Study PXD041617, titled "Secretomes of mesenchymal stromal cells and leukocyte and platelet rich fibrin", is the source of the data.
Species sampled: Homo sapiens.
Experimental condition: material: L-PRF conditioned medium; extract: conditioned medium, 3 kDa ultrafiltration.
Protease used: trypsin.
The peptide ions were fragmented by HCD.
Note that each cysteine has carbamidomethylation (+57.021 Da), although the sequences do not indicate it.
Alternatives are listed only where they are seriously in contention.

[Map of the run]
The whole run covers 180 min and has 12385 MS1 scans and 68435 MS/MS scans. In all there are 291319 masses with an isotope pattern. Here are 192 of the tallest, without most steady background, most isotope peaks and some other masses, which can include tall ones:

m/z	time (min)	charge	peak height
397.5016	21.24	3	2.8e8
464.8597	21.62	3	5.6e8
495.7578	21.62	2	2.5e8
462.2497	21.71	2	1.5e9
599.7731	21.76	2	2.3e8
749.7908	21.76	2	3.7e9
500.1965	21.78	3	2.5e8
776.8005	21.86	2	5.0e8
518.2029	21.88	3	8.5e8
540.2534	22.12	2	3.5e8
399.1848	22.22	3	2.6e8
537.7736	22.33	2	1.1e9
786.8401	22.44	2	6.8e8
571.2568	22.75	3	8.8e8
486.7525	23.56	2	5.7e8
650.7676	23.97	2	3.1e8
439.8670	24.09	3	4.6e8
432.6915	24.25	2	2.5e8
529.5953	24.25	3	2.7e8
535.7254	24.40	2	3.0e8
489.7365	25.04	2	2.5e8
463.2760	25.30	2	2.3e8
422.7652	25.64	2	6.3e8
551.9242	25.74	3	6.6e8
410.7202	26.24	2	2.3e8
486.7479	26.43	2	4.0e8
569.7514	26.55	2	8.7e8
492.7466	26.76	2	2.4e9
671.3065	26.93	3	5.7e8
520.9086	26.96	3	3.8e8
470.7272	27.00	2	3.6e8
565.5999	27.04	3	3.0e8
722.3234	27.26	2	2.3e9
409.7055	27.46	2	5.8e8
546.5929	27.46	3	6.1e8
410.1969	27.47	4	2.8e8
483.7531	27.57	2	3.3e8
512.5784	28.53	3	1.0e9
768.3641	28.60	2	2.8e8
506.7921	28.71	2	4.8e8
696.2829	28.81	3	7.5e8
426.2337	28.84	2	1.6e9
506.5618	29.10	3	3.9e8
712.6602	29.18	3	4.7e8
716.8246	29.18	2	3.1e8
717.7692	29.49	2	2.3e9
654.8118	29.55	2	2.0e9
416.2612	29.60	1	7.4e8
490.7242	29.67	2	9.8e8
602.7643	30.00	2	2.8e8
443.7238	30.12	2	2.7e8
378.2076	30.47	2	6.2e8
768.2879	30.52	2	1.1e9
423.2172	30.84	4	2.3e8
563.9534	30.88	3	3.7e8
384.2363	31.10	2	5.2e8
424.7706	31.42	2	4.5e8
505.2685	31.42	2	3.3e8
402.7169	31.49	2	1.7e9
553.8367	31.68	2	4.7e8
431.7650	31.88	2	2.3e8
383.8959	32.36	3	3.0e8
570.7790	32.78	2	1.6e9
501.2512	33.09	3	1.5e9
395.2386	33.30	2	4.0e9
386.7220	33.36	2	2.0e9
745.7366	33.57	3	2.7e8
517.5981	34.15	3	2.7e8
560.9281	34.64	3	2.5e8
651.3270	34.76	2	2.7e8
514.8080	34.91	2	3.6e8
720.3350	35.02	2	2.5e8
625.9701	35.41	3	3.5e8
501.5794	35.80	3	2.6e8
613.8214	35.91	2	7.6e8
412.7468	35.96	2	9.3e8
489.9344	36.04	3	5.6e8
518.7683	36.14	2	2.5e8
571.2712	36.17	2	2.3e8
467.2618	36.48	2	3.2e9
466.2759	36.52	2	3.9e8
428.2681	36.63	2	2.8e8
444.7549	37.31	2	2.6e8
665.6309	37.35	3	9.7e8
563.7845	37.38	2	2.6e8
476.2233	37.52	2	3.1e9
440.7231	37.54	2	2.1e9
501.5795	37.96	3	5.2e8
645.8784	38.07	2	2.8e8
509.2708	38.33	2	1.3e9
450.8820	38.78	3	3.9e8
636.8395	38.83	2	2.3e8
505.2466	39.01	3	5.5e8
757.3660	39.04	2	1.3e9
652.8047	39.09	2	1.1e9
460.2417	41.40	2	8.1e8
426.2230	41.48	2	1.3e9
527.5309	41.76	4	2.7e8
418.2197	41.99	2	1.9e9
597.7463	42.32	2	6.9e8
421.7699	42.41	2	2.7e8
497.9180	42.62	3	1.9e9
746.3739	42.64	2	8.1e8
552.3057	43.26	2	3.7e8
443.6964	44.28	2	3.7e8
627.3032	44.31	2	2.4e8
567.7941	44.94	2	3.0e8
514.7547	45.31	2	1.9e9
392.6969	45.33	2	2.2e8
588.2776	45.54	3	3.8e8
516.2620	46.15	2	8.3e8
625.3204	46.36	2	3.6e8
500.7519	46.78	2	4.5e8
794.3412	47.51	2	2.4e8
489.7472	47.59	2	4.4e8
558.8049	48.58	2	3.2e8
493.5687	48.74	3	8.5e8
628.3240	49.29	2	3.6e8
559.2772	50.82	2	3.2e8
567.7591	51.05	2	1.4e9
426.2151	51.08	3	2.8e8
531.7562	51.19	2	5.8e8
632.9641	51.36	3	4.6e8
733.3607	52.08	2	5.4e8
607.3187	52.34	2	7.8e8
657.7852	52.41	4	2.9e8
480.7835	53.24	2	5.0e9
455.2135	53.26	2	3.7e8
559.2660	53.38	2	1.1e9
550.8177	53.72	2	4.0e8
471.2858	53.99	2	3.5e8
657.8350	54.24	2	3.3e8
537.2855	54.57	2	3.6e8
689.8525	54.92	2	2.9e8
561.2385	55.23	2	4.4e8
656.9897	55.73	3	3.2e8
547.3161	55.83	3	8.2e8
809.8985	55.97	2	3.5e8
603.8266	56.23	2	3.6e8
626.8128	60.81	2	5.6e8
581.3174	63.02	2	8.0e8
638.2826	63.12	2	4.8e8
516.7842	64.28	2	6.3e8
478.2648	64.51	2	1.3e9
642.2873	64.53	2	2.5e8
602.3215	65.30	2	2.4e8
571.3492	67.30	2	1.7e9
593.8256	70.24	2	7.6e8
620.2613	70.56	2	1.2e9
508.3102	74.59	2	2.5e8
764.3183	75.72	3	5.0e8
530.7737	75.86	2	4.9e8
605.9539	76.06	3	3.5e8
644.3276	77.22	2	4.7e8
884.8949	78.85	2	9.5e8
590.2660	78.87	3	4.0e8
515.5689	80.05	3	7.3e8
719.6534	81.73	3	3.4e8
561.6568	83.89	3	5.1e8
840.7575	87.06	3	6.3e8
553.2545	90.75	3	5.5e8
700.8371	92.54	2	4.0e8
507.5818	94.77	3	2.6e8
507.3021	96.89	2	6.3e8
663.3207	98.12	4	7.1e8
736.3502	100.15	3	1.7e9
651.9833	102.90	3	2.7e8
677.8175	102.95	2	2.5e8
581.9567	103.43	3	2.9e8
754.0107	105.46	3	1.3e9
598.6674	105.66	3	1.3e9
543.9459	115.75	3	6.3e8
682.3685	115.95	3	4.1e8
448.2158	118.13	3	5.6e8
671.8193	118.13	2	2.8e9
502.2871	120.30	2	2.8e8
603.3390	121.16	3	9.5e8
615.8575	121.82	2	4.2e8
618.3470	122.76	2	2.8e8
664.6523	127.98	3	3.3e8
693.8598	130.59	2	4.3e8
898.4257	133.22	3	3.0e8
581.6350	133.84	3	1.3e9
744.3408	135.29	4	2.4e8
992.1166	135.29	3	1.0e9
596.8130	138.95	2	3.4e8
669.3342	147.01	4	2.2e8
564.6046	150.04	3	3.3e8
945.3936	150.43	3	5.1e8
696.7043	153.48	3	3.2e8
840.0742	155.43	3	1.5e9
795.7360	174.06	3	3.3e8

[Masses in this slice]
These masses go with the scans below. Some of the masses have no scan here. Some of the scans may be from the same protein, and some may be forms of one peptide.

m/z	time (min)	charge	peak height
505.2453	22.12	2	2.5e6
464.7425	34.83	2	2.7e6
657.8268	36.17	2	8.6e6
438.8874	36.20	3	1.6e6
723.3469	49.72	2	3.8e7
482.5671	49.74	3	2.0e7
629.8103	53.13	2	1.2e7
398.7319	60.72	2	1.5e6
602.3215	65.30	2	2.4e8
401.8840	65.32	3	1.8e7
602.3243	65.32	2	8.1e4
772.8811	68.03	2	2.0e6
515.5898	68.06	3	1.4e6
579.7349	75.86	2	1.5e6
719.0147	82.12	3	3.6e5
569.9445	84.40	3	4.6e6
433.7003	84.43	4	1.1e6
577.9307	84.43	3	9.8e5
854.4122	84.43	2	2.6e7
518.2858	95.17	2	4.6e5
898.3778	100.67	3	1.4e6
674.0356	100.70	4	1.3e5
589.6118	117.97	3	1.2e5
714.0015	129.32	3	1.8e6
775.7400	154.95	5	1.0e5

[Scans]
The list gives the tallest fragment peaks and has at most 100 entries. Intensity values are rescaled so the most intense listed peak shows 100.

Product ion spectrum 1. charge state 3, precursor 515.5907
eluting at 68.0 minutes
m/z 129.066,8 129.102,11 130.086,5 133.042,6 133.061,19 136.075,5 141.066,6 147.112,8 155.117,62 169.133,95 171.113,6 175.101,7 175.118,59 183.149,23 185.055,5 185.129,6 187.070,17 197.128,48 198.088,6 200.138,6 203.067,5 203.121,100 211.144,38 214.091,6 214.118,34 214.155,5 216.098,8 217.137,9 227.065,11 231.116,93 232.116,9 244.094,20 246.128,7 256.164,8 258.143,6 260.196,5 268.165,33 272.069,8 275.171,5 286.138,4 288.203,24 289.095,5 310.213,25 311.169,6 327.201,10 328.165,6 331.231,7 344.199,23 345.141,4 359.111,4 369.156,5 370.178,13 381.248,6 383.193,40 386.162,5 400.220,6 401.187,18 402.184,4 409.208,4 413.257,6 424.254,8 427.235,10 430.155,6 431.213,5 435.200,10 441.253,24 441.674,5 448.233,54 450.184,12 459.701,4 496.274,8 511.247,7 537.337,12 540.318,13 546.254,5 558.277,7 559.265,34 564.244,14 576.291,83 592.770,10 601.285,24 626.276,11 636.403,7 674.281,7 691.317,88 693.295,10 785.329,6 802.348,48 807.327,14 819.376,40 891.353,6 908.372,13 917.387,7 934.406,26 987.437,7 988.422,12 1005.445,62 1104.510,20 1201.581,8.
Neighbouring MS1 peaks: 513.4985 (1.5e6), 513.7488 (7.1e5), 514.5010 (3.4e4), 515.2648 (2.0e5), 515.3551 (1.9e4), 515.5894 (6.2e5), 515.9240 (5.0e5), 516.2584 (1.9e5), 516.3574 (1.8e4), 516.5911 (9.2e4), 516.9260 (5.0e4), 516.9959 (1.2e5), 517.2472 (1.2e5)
Sequences that fit: {"VMLPVADQDQCIR": 0.99}
Protein: Haptoglobin (HP, P00738)
Fragment annotation: 175.118 [y1], 288.203 [y2], 448.233 [y3], 576.291 [y4], 691.317 [y5], 819.376 [y6], 934.406 [y7], 1005.445 [y8], 1104.510 [y9], 601.285 [y10++], 231.116 [b2], 344.199 [b3], 441.253 [b4], 540.318 [b5], 559.265 [y4-NH3], 802.348 [y6-NH3], 401.187 [y6-H2O++], 917.387 [y7-NH3], 987.437 [y8-H2O], 988.422 [y8-NH3], 592.770 [y10-NH3++], 203.121 [a2], 413.257 [a4], 169.133 [internal-PV-CO], 171.113 [internal-VA], 183.149 [internal-LP-CO], 187.070 [internal-AD], 197.128 [internal-PV], 211.144 [internal-LP], 216.098 [internal-DQ-CO], 244.094 [internal-DQ], 268.165 [internal-PVA], 286.138 [internal-VAD], 289.095 [internal-QC], 310.213 [internal-LPV], 381.248 [internal-LPVA], 383.193 [internal-PVAD], 402.184 [internal-QCI], 430.155 [internal-ADQD], 511.247 [internal-PVADQ], 626.276 [internal-PVADQD], 133.042 [immonium C(cam)]

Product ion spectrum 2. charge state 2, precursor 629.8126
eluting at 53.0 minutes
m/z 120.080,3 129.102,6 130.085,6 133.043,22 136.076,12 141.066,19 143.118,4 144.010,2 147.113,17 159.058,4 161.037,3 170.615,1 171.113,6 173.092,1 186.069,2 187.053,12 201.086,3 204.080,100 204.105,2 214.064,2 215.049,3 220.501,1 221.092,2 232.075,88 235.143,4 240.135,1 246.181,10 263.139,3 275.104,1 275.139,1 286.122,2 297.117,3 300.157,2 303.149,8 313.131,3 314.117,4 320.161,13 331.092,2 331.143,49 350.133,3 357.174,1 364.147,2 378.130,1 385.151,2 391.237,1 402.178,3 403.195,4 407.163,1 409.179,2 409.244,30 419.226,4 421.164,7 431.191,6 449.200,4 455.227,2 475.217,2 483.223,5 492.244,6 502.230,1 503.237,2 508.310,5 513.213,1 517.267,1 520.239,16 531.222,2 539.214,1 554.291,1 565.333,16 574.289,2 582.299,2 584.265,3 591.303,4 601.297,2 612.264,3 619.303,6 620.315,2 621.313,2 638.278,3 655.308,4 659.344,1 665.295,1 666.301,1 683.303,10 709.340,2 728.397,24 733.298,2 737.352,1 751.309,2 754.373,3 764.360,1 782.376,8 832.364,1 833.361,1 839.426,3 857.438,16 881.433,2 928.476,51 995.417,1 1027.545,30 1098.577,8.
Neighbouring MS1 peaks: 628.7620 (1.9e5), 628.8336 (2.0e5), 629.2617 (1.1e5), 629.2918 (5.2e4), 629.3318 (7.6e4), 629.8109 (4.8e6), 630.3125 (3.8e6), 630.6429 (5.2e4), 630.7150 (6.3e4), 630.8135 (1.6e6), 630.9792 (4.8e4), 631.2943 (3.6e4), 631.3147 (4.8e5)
Sequences that fit: {"CAVAEYGVYVK": 0.99}
Protein: Haptoglobin (HP, P00738) (or a close relative)
Fragment annotation: 147.113 [y1], 246.181 [y2], 409.244 [y3], 508.310 [y4], 565.333 [y5], 728.397 [y6], 857.438 [y7], 928.476 [y8], 1027.545 [y9], 1098.577 [y10], 232.075 [b2], 331.143 [b3], 402.178 [b4], 531.222 [b5], 751.309 [b7], 129.102 [y1-H2O], 130.085 [y1-NH3], 839.426 [y7-H2O], 214.064 [b2-H2O], 313.131 [b3-H2O], 513.213 [b5-H2O], 733.298 [b7-H2O], 832.364 [b8-H2O], 133.043 [a1], 204.080 [a2], 303.149 [a3], 143.118 [internal-AV-CO], 171.113 [internal-AV], 173.092 [internal-AE-CO], 201.086 [internal-AE], 221.092 [internal-YG], 235.143 [internal-VY-CO], 263.139 [internal-VY], 300.157 [internal-VAE], 320.161 [internal-YGV], 350.133 [internal-EYG], 364.147 [internal-AEY], 419.226 [internal-GVYV], 449.200 [internal-EYGV], 483.223 [internal-YGVY], 136.076 [immonium Y]

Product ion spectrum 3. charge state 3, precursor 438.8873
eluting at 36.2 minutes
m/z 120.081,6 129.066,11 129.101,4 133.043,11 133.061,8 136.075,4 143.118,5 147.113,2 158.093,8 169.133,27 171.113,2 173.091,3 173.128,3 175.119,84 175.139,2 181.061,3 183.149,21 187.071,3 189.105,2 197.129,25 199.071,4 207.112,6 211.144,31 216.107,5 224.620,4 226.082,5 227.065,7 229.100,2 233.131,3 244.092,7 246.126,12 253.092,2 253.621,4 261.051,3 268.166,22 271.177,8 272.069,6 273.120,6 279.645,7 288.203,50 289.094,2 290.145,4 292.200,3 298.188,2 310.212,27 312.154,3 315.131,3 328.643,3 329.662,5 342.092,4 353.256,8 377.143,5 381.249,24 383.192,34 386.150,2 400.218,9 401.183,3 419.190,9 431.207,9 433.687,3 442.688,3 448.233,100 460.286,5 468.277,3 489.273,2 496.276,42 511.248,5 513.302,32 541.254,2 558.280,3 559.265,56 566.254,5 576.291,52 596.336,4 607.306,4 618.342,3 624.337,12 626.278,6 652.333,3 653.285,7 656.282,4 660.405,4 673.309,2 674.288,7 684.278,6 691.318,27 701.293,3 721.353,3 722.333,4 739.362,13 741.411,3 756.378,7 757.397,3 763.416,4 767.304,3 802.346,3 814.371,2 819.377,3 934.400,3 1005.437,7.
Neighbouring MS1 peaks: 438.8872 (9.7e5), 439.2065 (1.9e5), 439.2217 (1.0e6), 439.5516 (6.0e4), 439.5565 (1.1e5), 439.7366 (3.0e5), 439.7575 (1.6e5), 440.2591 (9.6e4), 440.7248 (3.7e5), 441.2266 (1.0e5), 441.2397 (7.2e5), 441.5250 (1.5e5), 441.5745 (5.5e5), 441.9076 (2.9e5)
Against scan 1, the neutral mass is about 230.11 Da lighter. The peaks in common include that scan's y1, y2, y3, y4, y5, y6, y7 and y8. Moved by the same mass: scan 1's b4 to 211.144 (b2 here), b5 to 310.212 (b3 here).
Sequences that fit: {"LPVADQDQCIR": 0.98}
Protein: Haptoglobin (HP, P00738)
Fragment annotation: 175.119 [y1], 288.203 [y2], 448.233 [y3], 224.620 [y3++], 576.291 [y4], 691.318 [y5], 819.377 [y6], 934.400 [y7], 1005.437 [y8], 211.144 [b2], 310.212 [b3], 381.249 [b4], 496.276 [b5], 624.337 [b6], 739.362 [b7], 158.093 [y1-NH3], 271.177 [y2-NH3], 431.207 [y3-NH3], 216.107 [y3-NH3++], 558.280 [y4-H2O], 559.265 [y4-NH3], 673.309 [y5-H2O], 674.288 [y5-NH3], 802.346 [y6-NH3], 401.183 [y6-H2O++], 292.200 [b3-H2O], 607.306 [b6-NH3], 721.353 [b7-H2O], 722.333 [b7-NH3], 183.149 [a2], 353.256 [a4], 596.336 [a6], 143.118 [internal-VA-CO], 169.133 [internal-PV-CO], 171.113 [internal-VA], 187.071 [internal-AD], 197.129 [internal-PV], 244.092 [internal-DQ], 268.166 [internal-PVA], 289.094 [internal-QC], 315.131 [internal-ADQ], 383.192 [internal-PVAD], 511.248 [internal-PVADQ], 626.278 [internal-PVADQD], 133.043 [immonium C(cam)]

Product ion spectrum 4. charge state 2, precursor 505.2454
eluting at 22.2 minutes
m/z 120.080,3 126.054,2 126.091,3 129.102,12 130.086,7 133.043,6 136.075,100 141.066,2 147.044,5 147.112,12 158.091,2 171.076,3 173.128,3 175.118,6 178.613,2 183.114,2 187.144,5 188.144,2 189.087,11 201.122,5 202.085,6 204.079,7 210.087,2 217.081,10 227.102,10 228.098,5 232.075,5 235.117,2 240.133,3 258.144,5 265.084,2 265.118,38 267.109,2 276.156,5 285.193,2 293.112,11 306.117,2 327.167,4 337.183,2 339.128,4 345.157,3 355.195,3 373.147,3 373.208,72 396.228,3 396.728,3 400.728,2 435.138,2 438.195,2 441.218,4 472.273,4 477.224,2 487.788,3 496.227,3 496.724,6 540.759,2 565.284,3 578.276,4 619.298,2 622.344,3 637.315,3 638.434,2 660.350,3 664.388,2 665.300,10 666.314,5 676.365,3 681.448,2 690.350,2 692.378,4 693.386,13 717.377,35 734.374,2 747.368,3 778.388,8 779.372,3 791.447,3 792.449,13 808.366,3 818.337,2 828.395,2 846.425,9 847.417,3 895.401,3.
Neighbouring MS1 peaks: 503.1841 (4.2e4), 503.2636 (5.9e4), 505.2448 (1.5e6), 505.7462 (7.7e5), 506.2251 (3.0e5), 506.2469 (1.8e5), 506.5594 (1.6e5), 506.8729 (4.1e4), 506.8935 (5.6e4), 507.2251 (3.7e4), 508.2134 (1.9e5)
Sequences that fit: {"YEGSTVPEK": 0.99}
Protein: Haptoglobin (HP, P00738)
Fragment annotation: 147.112 [y1], 276.156 [y2], 373.208 [y3], 472.273 [y4], 660.350 [y6], 717.377 [y7], 846.425 [y8], 293.112 [b2], 129.102 [y1-H2O], 130.086 [y1-NH3], 258.144 [y2-H2O], 355.195 [y3-H2O], 828.395 [y8-H2O], 265.118 [a2], 496.724 [precursor-NH3++], 171.076 [internal-ST-H2O], 173.128 [internal-TV-CO], 183.114 [internal-TV-H2O], 189.087 [internal-ST], 201.122 [internal-TV], 227.102 [internal-PE], 136.075 [immonium Y]

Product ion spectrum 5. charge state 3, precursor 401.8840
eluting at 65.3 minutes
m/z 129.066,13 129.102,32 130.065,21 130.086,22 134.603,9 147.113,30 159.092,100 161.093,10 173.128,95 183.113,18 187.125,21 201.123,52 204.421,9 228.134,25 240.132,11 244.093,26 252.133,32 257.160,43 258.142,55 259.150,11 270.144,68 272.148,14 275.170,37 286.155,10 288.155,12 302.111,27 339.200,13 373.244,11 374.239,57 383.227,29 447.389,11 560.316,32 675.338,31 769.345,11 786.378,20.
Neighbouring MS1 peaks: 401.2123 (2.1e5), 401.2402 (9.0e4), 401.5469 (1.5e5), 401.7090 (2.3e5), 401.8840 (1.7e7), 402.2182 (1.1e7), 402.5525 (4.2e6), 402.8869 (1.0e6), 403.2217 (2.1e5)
Sequences that fit: {"VTSIQDWVQK": 0.99}
Protein: Haptoglobin (HP, P00738)
Fragment annotation: 147.113 [y1], 275.170 [y2], 374.239 [y3], 560.316 [y4], 675.338 [y5], 201.123 [b2], 288.155 [b3], 129.102 [y1-H2O], 130.086 [y1-NH3], 257.160 [y2-H2O], 258.142 [y2-NH3], 272.148 [y4-NH3++], 786.378 [y6-NH3], 183.113 [b2-H2O], 270.144 [b3-H2O], 383.227 [b4-H2O], 173.128 [a2], 228.134 [internal-VQ], 244.093 [internal-QD], 286.155 [internal-WV], 302.111 [internal-DW], 159.092 [immonium W]

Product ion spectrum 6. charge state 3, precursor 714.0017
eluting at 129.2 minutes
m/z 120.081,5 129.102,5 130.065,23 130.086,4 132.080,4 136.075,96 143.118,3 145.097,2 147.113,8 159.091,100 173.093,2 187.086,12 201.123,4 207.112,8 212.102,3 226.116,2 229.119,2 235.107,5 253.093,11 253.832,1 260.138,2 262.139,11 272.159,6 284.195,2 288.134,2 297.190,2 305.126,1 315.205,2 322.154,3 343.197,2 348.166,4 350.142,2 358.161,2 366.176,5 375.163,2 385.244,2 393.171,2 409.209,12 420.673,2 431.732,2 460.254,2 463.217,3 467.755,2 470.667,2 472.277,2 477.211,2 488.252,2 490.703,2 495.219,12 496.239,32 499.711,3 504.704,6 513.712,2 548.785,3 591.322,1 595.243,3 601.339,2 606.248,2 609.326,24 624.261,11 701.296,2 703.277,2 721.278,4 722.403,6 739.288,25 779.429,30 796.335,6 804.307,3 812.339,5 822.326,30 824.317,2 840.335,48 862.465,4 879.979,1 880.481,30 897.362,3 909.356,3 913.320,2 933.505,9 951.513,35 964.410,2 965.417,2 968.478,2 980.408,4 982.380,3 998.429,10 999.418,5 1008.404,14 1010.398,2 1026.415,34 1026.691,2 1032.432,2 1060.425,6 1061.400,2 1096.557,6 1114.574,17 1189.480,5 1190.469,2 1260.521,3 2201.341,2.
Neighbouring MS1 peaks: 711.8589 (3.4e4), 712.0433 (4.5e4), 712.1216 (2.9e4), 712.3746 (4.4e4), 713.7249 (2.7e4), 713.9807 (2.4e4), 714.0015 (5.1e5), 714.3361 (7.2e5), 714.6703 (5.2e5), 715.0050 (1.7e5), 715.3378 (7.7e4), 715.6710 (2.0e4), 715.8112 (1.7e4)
Sequences that fit: {"HDLEEDTWYATGILSFDK": 0.99}
Protein: Haptoglobin (HP, P00738)
Fragment annotation: 147.113 [y1], 262.139 [y2], 409.209 [y3], 496.239 [y4], 609.326 [y5], 722.403 [y6], 779.429 [y7], 880.481 [y8], 951.513 [y9], 1114.574 [y10], 253.093 [b2], 366.176 [b3], 495.219 [b4], 624.261 [b5], 739.288 [b6], 840.335 [b7], 420.673 [b7++], 1026.415 [b8], 513.712 [b8++], 1189.480 [b9], 595.243 [b9++], 1260.521 [b10], 129.102 [y1-H2O], 130.086 [y1-NH3], 862.465 [y8-H2O], 431.732 [y8-H2O++], 933.505 [y9-H2O], 1096.557 [y10-H2O], 548.785 [y10-H2O++], 348.166 [b3-H2O], 477.211 [b4-H2O], 606.248 [b5-H2O], 721.278 [b6-H2O], 822.326 [b7-H2O], 1008.404 [b8-H2O], 504.704 [b8-H2O++], 812.339 [a7], 145.097 [internal-AT-CO], 173.093 [internal-AT], 201.123 [internal-LS], 207.112 [internal-YA-CO], 229.119 [internal-DL], 235.107 [internal-YA], 260.138 [internal-TW-CO], 272.159 [internal-TGI], 284.195 [internal-GIL], 288.134 [internal-TW], 343.197 [internal-ATGI], 358.161 [internal-DLE], 385.244 [internal-TGIL], 463.217 [internal-LSFD], 120.081 [immonium F], 136.075 [immonium Y], 159.091 [immonium W]

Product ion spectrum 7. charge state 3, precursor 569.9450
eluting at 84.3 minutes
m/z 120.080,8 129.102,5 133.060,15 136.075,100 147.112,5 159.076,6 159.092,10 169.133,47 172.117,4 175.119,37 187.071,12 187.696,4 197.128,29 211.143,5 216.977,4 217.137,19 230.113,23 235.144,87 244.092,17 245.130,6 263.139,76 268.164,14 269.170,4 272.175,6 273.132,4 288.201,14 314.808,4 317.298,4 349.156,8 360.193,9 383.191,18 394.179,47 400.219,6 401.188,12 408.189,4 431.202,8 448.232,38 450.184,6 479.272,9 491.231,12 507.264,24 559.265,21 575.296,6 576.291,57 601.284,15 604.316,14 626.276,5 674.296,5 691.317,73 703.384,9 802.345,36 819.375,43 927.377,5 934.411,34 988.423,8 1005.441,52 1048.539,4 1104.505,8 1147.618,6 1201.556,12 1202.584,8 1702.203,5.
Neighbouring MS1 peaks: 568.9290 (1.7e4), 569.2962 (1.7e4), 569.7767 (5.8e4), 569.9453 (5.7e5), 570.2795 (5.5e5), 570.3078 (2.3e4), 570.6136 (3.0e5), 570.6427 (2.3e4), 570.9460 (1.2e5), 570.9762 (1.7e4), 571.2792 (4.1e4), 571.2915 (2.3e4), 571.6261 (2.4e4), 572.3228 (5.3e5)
Against scan 1, the neutral mass is about 163.06 Da heavier. Shared peaks include scan 1's y3, y4, y5, y6, y7, y8, y9 and y10++. Shifted by that mass: scan 1's b2 to 394.179 (b3 here), b3 to 507.264 (b4 here), b4 to 604.316 (b5 here), b5 to 703.384 (b6 here).
Sequences that fit: {"YVMLPVADQDQCIR": 0.99}
Protein: Haptoglobin (HP, P00738)
Fragment annotation: 175.119 [y1], 288.201 [y2], 448.232 [y3], 576.291 [y4], 691.317 [y5], 819.375 [y6], 934.411 [y7], 1005.441 [y8], 1104.505 [y9], 1201.556 [y10], 601.284 [y10++], 263.139 [b2], 394.179 [b3], 507.264 [b4], 604.316 [b5], 703.384 [b6], 431.202 [y3-NH3], 559.265 [y4-NH3], 674.296 [y5-NH3], 802.345 [y6-NH3], 401.188 [y6-H2O++], 245.130 [b2-H2O], 235.144 [a2], 479.272 [a4], 159.076 [internal-AD-CO], 169.133 [internal-PV-CO], 187.071 [internal-AD], 197.128 [internal-PV], 211.143 [internal-LP], 244.092 [internal-DQ], 268.164 [internal-PVA], 383.191 [internal-PVAD], 626.276 [internal-PVADQD], 136.075 [immonium Y]

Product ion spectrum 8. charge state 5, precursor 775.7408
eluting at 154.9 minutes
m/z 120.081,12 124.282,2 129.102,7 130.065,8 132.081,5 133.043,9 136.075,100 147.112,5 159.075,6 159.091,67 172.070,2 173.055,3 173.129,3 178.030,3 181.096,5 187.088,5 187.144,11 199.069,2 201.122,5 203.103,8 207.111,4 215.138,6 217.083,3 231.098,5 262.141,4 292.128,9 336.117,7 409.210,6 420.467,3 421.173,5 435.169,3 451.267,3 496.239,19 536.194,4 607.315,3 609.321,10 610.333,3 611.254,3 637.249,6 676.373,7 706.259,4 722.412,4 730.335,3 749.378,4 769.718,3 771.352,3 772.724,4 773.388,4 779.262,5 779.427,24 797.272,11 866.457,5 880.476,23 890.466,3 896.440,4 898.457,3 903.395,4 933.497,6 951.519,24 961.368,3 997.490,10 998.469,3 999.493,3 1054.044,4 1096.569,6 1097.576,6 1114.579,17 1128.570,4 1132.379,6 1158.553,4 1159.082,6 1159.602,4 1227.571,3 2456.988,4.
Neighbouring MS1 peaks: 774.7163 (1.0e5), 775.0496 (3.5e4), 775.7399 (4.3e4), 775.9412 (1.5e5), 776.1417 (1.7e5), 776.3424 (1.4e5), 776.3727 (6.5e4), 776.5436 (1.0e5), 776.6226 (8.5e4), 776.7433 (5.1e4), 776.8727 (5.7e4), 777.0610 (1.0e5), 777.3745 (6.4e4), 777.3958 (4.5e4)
Against scan 6, this peptide measures about 1734.68 Da heavier. Shared peaks include that scan's y3, y4, y5, y6, y7, y8, y9 and y10.
Sequences that fit: {"YQEDTCYGDAGSAFAVHDLEEDTWYATGILSFDK": 0.90}
Protein: Haptoglobin (HP, P00738)
Fragment annotation: 147.112 [y1], 262.141 [y2], 409.210 [y3], 496.239 [y4], 609.321 [y5], 722.412 [y6], 779.427 [y7], 880.476 [y8], 951.519 [y9], 1114.579 [y10], 292.128 [b2], 421.173 [b3], 536.194 [b4], 637.249 [b5], 797.272 [b6], 1132.379 [b9], 129.102 [y1-H2O], 933.497 [y9-H2O], 1096.569 [y10-H2O], 779.262 [b6-H2O], 2456.988 [b22-NH3], 159.075 [internal-SA], 173.055 [internal-GD], 173.129 [internal-LS-CO], 199.069 [internal-DT-H2O], 201.122 [internal-LS], 217.083 [internal-DT], 336.117 [internal-YGD], 120.081 [immonium F], 133.043 [immonium C(cam)], 136.075 [immonium Y], 159.091 [immonium W], 1097.576 [y10-H2O isotope]

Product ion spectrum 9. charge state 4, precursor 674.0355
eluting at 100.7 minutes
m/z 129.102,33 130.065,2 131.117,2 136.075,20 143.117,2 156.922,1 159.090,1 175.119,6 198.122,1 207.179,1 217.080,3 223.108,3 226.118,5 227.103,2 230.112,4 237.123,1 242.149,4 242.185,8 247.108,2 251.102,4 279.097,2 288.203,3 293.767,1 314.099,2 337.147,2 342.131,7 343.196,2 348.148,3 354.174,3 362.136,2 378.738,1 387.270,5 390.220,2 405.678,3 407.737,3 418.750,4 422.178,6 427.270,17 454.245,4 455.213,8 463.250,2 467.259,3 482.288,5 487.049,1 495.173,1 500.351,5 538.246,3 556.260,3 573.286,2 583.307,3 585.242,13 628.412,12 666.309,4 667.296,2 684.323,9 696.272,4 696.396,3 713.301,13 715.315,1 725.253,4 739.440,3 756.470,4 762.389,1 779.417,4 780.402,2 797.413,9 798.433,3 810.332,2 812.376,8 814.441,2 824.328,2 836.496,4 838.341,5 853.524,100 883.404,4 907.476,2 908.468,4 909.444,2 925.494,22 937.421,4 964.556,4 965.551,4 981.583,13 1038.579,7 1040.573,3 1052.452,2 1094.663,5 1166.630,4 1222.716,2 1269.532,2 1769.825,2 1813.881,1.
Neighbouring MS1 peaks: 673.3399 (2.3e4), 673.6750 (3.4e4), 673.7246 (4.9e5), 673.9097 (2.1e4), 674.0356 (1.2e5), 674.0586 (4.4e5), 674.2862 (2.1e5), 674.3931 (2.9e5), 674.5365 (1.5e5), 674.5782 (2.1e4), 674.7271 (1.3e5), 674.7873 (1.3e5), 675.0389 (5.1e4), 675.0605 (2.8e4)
Sequences that fit: {"GNDDHWIVDTDYDTYAVQYSCR": 0.99}
Protein: Retinol-binding protein 4 (RBP4, P02753)
Fragment annotation: 175.119 [y1], 422.178 [y3], 585.242 [y4], 713.301 [y5], 812.376 [y6], 883.404 [y7], 725.253 [b6], 838.341 [b7], 937.421 [b8], 1052.452 [b9], 824.328 [b14++], 696.272 [y5-NH3], 348.148 [y5-H2O++], 136.075 [immonium Y], 159.090 [immonium W]
Apparently also in the isolation window: LKPEDITQIQPQQLVLR [z=3] - 242.185 [b2], 288.203 [y2], 387.270 [y3], 500.351 [y4], 583.307 [b5], 628.412 [y5], 756.470 [y6], 853.524 [y7], 925.494 [b8], 981.583 [y8], 1038.579 [b9], 1094.663 [y9], 1166.630 [b10], 1222.716 [y10]

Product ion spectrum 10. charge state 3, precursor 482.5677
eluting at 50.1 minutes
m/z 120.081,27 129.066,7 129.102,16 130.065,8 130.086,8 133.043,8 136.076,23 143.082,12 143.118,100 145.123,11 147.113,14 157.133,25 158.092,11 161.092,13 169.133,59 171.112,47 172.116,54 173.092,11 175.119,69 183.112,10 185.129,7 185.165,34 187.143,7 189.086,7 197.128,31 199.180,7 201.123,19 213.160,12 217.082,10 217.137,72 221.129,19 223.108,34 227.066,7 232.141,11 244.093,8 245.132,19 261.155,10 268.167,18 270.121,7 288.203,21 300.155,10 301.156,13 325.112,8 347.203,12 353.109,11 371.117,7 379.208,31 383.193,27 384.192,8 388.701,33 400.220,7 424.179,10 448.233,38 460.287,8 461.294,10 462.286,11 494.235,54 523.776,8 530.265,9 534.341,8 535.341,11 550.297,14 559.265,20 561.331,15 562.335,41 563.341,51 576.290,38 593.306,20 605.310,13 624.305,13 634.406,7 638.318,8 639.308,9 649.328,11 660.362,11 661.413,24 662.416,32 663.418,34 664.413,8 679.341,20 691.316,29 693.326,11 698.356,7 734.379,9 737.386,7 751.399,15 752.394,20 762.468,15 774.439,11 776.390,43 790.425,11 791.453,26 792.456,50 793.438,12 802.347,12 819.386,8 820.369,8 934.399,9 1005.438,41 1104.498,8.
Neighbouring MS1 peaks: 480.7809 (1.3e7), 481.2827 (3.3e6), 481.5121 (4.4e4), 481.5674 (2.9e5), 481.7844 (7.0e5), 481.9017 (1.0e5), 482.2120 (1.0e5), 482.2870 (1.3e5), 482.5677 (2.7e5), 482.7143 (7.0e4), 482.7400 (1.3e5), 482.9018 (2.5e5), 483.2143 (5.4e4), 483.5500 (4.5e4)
Against scan 1, the neutral mass is about 99.07 Da lighter. Recurring here: scan 1's y2, y3, y4, y5, y6, y7, y8 and y9. Shifted by that mass: scan 1's b3 to 245.132 (b2 here).
Sequences that fit: {"MLPVADQDQCIR": 0.99}
Protein: Haptoglobin (HP, P00738)
Fragment annotation: 175.119 [y1], 288.203 [y2], 448.233 [y3], 576.290 [y4], 691.316 [y5], 819.386 [y6], 934.399 [y7], 1005.438 [y8], 1104.498 [y9], 245.132 [b2], 158.092 [y1-NH3], 559.265 [y4-NH3], 802.347 [y6-NH3], 217.137 [a2], 268.167 [internal-PVA], 383.193 [internal-PVAD], 133.043 [immonium C(cam)]

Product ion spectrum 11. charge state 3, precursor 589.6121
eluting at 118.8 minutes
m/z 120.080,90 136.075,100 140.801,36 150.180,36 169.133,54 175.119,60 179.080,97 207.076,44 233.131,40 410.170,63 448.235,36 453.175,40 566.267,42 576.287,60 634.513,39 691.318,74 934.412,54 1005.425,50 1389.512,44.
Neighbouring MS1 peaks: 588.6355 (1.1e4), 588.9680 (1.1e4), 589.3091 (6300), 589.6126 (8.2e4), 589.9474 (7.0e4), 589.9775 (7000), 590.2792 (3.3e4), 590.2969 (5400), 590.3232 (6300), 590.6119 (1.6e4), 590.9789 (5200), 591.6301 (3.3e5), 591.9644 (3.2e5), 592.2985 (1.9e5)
Compared with scan 7, the neutral mass is about 59.00 Da heavier. Recurring here: that scan's y1, y3, y4, y5, y7 and y8. Shifted by that mass: that scan's b3 to 453.175, b4 to 566.267.
Sequences that fit: {"(carb)-YVM(ox)LPVADQDQCIR": 0.90}
Protein: Haptoglobin (HP, P00738)
Fragment annotation: 175.119 [y1], 448.235 [y3], 576.287 [y4], 691.318 [y5], 934.412 [y7], 1005.425 [y8], 207.076 [b1], 453.175 [b3], 566.267 [b4], 179.080 [a1], 136.075 [immonium Y]

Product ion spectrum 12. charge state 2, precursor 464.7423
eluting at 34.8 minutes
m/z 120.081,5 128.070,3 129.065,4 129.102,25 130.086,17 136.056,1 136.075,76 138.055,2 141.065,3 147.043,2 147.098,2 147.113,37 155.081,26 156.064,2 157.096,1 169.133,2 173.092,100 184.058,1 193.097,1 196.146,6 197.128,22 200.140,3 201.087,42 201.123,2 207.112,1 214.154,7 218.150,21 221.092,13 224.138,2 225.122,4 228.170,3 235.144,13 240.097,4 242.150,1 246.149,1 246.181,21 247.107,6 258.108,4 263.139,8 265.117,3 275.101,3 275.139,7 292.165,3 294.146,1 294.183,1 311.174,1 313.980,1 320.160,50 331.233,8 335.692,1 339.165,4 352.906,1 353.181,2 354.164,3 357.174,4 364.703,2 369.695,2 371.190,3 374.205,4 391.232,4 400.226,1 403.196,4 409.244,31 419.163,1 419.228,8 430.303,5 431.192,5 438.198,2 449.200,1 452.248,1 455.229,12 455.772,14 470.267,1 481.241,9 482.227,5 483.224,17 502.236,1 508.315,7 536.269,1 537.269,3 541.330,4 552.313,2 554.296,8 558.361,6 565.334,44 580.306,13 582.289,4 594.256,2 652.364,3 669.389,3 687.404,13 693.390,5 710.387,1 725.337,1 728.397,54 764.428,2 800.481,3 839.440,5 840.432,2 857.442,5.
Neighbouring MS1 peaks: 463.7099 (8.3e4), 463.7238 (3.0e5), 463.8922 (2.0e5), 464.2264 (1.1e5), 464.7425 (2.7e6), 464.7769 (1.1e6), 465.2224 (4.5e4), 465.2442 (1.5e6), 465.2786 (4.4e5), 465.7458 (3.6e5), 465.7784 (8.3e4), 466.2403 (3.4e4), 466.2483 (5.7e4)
Compared with scan 2, this peptide measures about 330.14 Da lighter. Recurring here: scan 2's y1, y2, y3, y4, y5, y6 and y7. Shifted by that mass: scan 2's b5 to 201.087 (b2 here).
Sequences that fit: {"AEYGVYVK": 0.99}
Protein: Haptoglobin (HP, P00738) (or a close relative)
Fragment annotation: 147.113 [y1], 246.181 [y2], 409.244 [y3], 508.315 [y4], 565.334 [y5], 728.397 [y6], 364.703 [y6++], 857.442 [y7], 201.087 [b2], 129.102 [y1-H2O], 130.086 [y1-NH3], 228.170 [y2-H2O], 391.232 [y3-H2O], 246.149 [y4-NH3++], 173.092 [a2], 157.096 [internal-GV], 193.097 [internal-YG-CO], 221.092 [internal-YG], 235.144 [internal-VY-CO], 263.139 [internal-VY], 320.160 [internal-YGV], 419.228 [internal-GVYV], 449.200 [internal-EYGV], 483.224 [internal-YGVY], 136.075 [immonium Y]

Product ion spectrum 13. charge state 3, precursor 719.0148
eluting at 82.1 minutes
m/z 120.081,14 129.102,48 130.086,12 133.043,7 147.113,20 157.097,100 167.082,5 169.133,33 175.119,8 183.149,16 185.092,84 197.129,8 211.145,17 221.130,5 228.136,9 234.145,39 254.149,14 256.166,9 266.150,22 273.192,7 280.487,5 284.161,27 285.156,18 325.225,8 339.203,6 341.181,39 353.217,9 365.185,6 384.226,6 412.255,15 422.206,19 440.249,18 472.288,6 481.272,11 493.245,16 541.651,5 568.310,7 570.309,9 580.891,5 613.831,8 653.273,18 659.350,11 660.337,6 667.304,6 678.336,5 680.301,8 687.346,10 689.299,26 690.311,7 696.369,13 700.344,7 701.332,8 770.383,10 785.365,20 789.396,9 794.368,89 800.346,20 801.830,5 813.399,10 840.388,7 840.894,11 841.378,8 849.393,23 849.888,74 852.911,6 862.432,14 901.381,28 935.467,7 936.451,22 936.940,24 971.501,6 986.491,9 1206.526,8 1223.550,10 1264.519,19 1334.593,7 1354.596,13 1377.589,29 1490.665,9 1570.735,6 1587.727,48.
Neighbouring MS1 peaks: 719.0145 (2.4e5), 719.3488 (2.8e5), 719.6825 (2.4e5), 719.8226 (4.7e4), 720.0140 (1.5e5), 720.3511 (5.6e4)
Sequences that fit: {"SPVGVQPILN(-nh3)EHTFCAGMSK": 0.70}
Protein: Haptoglobin (HP, P00738), if the peptide is right
Fragment annotation: 147.113 [y1], 234.145 [y2], 365.185 [y3], 422.206 [y4], 493.245 [y5], 653.273 [y6], 800.346 [y7], 1377.589 [y12], 689.299 [y12++], 1490.665 [y13], 1587.727 [y14], 794.368 [y14++], 185.092 [b2], 284.161 [b3], 341.181 [b4], 440.249 [b5], 568.310 [b6], 129.102 [y1-H2O], 130.086 [y1-NH3], 680.301 [y12-H2O++], 785.365 [y14-H2O++], 849.393 [y15-H2O++], 849.888 [y15-NH3++], 167.082 [b2-H2O], 266.150 [b3-H2O], 157.097 [a2], 256.166 [a3], 412.255 [a5], 169.133 [internal-PV-CO], 183.149 [internal-PI-CO], 197.129 [internal-PV], 211.145 [internal-PI], 228.136 [internal-VQ], 254.149 [internal-PVG], 285.156 [internal-GVQ], 339.203 [internal-QPI], 353.217 [internal-PVGV], 384.226 [internal-VGVQ], 687.346 [internal-PILN(-nh3)EH], 120.081 [immonium F], 133.043 [immonium C(cam)]

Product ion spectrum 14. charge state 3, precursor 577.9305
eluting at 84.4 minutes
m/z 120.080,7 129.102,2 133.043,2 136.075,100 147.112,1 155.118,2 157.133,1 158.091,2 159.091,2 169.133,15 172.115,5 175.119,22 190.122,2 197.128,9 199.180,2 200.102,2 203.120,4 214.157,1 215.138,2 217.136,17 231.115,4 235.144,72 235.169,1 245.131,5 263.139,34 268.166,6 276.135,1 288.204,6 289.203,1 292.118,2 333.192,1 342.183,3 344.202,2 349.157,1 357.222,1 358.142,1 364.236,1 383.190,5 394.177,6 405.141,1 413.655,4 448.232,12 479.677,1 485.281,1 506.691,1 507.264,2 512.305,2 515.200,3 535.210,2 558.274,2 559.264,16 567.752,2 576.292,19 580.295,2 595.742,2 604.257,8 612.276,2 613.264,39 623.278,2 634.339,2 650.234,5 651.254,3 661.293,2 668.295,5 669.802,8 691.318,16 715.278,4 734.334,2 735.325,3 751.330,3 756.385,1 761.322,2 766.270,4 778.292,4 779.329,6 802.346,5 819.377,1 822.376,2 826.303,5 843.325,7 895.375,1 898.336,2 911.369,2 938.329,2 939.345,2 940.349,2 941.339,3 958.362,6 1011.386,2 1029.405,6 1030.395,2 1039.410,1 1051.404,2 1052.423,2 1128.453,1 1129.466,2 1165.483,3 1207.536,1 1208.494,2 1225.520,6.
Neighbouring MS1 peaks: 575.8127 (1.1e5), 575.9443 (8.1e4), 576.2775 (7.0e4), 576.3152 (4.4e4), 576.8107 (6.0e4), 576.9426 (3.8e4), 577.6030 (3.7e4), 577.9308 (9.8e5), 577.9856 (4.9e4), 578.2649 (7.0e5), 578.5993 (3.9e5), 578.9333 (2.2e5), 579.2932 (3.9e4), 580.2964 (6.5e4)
Relative to scan 7, the neutral mass is about 23.96 Da heavier. Recurring here: scan 7's b2, b3, b4, y1, y2, y3 and y4. Moved by the same mass: scan 7's y5 to 715.278, y6 to 843.325, y7 to 958.362, y8 to 1029.405, y9 to 1128.453.
Sequences that fit: {"YVMLPVADQDQCIR, carrying an aluminium ion in place of three protons (+23.958 Da) at an undetermined site": 0.90}
Protein: Haptoglobin (HP, P00738)
Fragment annotation: 175.119 [y1], 288.204 [y2], 448.232 [y3], 576.292 [y4], 715.278 [y5], 358.142 [y5++], 843.325 [y6], 958.362 [y7], 479.677 [y7++], 1029.405 [y8], 515.200 [y8++], 1128.453 [y9], 1225.520 [y10], 613.264 [y10++], 669.802 [y11++], 735.325 [y12++], 263.139 [b2], 394.177 [b3], 507.264 [b4], 158.091 [y1-NH3], 559.264 [y4-NH3], 826.303 [y6-NH3], 413.655 [y6-NH3++], 940.349 [y7-H2O], 941.339 [y7-NH3], 1011.386 [y8-H2O], 506.691 [y8-NH3++], 1208.494 [y10-NH3], 604.257 [y10-H2O++], 661.293 [y11-NH3++], 245.131 [b2-H2O], 235.144 [a2], 169.133 [internal-PV-CO], 197.128 [internal-PV], 203.120 [internal-VM-CO], 231.115 [internal-VM], 268.166 [internal-PVA], 342.183 [internal-MLP], 344.202 [internal-VML], 383.190 [internal-PVAD], 650.234 [internal-PVADQD(al)], 133.043 [immonium C(cam)], 136.075 [immonium Y]

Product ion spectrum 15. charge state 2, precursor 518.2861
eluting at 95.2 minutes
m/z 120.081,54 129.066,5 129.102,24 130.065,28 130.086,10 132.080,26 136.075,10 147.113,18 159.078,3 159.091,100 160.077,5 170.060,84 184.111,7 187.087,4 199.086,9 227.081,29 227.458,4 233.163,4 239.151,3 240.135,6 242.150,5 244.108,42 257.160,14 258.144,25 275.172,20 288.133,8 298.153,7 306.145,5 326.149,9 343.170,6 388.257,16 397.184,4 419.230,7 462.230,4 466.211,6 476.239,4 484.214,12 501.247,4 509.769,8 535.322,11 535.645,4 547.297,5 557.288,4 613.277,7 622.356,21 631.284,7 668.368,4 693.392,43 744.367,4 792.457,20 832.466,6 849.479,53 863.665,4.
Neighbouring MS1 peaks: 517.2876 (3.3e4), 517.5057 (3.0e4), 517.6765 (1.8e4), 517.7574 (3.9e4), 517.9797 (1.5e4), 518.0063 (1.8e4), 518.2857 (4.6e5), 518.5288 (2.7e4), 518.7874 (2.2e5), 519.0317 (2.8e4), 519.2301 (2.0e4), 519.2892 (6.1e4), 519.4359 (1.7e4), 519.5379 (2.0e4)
Sequences that fit: {"WGVASFLQK": 0.99}
Protein: Retinol-binding protein 4 (RBP4, P02753)
Fragment annotation: 147.113 [y1], 275.172 [y2], 388.257 [y3], 535.322 [y4], 622.356 [y5], 693.392 [y6], 792.457 [y7], 849.479 [y8], 244.108 [b2], 343.170 [b3], 501.247 [b5], 129.102 [y1-H2O], 130.086 [y1-NH3], 257.160 [y2-H2O], 258.144 [y2-NH3], 832.466 [y8-NH3], 509.769 [precursor-NH3++], 159.078 [internal-AS], 242.150 [internal-LQ], 288.133 [internal-ASF-H2O], 306.145 [internal-ASF], 419.230 [internal-ASFL], 120.081 [immonium F], 159.091 [immonium W]

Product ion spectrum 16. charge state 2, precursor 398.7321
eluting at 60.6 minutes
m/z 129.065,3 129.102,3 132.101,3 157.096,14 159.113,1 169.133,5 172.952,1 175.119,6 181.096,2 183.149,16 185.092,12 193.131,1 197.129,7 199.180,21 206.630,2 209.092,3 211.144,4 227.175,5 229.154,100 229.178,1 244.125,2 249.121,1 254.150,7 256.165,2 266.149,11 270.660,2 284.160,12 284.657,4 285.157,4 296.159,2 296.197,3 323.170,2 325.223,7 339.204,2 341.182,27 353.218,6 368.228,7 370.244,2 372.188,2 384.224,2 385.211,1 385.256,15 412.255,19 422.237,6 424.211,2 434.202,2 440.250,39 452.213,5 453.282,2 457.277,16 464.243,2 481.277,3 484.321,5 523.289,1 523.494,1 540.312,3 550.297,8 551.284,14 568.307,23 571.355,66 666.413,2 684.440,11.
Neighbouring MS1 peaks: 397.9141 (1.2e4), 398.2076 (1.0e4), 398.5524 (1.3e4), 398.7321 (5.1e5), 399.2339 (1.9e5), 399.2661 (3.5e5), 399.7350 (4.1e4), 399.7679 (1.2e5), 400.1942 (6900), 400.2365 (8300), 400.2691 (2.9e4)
Sequences that fit: {"SPVGVQPI": 0.99}
Protein: Haptoglobin (HP, P00738) (or a close relative)
Fragment annotation: 132.101 [y1], 229.154 [y2], 185.092 [b2], 284.160 [b3], 341.182 [b4], 440.250 [b5], 568.307 [b6], 211.144 [y2-H2O], 339.204 [y3-H2O], 266.149 [b3-H2O], 323.170 [b4-H2O], 422.237 [b5-H2O], 550.297 [b6-H2O], 551.284 [b6-NH3], 157.096 [a2], 256.165 [a3], 412.255 [a5], 540.312 [a6], 169.133 [internal-PV-CO], 197.129 [internal-PV], 254.150 [internal-PVG], 285.157 [internal-GVQ], 353.218 [internal-PVGV], 384.224 [internal-VGVQ], 481.277 [internal-PVGVQ]

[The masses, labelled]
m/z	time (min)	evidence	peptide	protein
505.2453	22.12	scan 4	YEGSTVPEK	HP
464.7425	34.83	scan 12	AEYGVYVK	HP (or a close relative)
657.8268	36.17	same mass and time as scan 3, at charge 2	LPVADQDQCIR	HP
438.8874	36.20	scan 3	LPVADQDQCIR	HP
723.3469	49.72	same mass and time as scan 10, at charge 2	MLPVADQDQCIR	HP
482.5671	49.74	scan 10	MLPVADQDQCIR	HP
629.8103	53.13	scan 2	CAVAEYGVYVK	HP (or a close relative)
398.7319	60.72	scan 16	SPVGVQPI	HP (or a close relative)
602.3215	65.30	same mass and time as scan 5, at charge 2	VTSIQDWVQK	HP
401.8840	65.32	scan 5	VTSIQDWVQK	HP
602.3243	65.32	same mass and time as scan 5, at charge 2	VTSIQDWVQK	HP
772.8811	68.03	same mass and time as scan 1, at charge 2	VMLPVADQDQCIR	HP
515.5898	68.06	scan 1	VMLPVADQDQCIR	HP
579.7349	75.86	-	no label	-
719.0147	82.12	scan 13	SPVGVQPILN(-nh3)EHTFCAGMSK (uncertain)	HP, if the peptide is right
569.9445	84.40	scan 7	YVMLPVADQDQCIR	HP
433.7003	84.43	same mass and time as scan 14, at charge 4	YVMLPVADQDQCIR with an aluminium ion in place of three protons (+23.958 Da); the site is not settled	HP
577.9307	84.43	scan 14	YVMLPVADQDQCIR and an aluminium ion in place of three protons (+23.958 Da), position not fixed by the fragments	HP
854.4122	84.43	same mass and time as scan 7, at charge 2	YVMLPVADQDQCIR	HP
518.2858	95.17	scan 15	WGVASFLQK	RBP4
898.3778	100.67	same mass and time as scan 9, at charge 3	GNDDHWIVDTDYDTYAVQYSCR	RBP4
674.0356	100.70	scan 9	GNDDHWIVDTDYDTYAVQYSCR	RBP4
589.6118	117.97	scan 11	(carb)-YVM(ox)LPVADQDQCIR	HP
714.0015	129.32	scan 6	HDLEEDTWYATGILSFDK	HP
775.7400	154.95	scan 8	YQEDTCYGDAGSAFAVHDLEEDTWYATGILSFDK	HP

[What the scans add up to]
- Scans 1, 2, 3, 4, 5, 6, 7, 8, 10, 11, 12, 14 and 16: 11 peptides of Haptoglobin (HP, P00738). These scans cover residues 298-311, 313-321, 326-333, 346-379 and 381-401 of its 406 residues. 3 of the peptides could also come from a close relative. Scan 13 may belong here too.
- Scans 9 and 15: 2 peptides of Retinol-binding protein 4 (RBP4, P02753). These scans cover residues 109-139 of its 201 residues.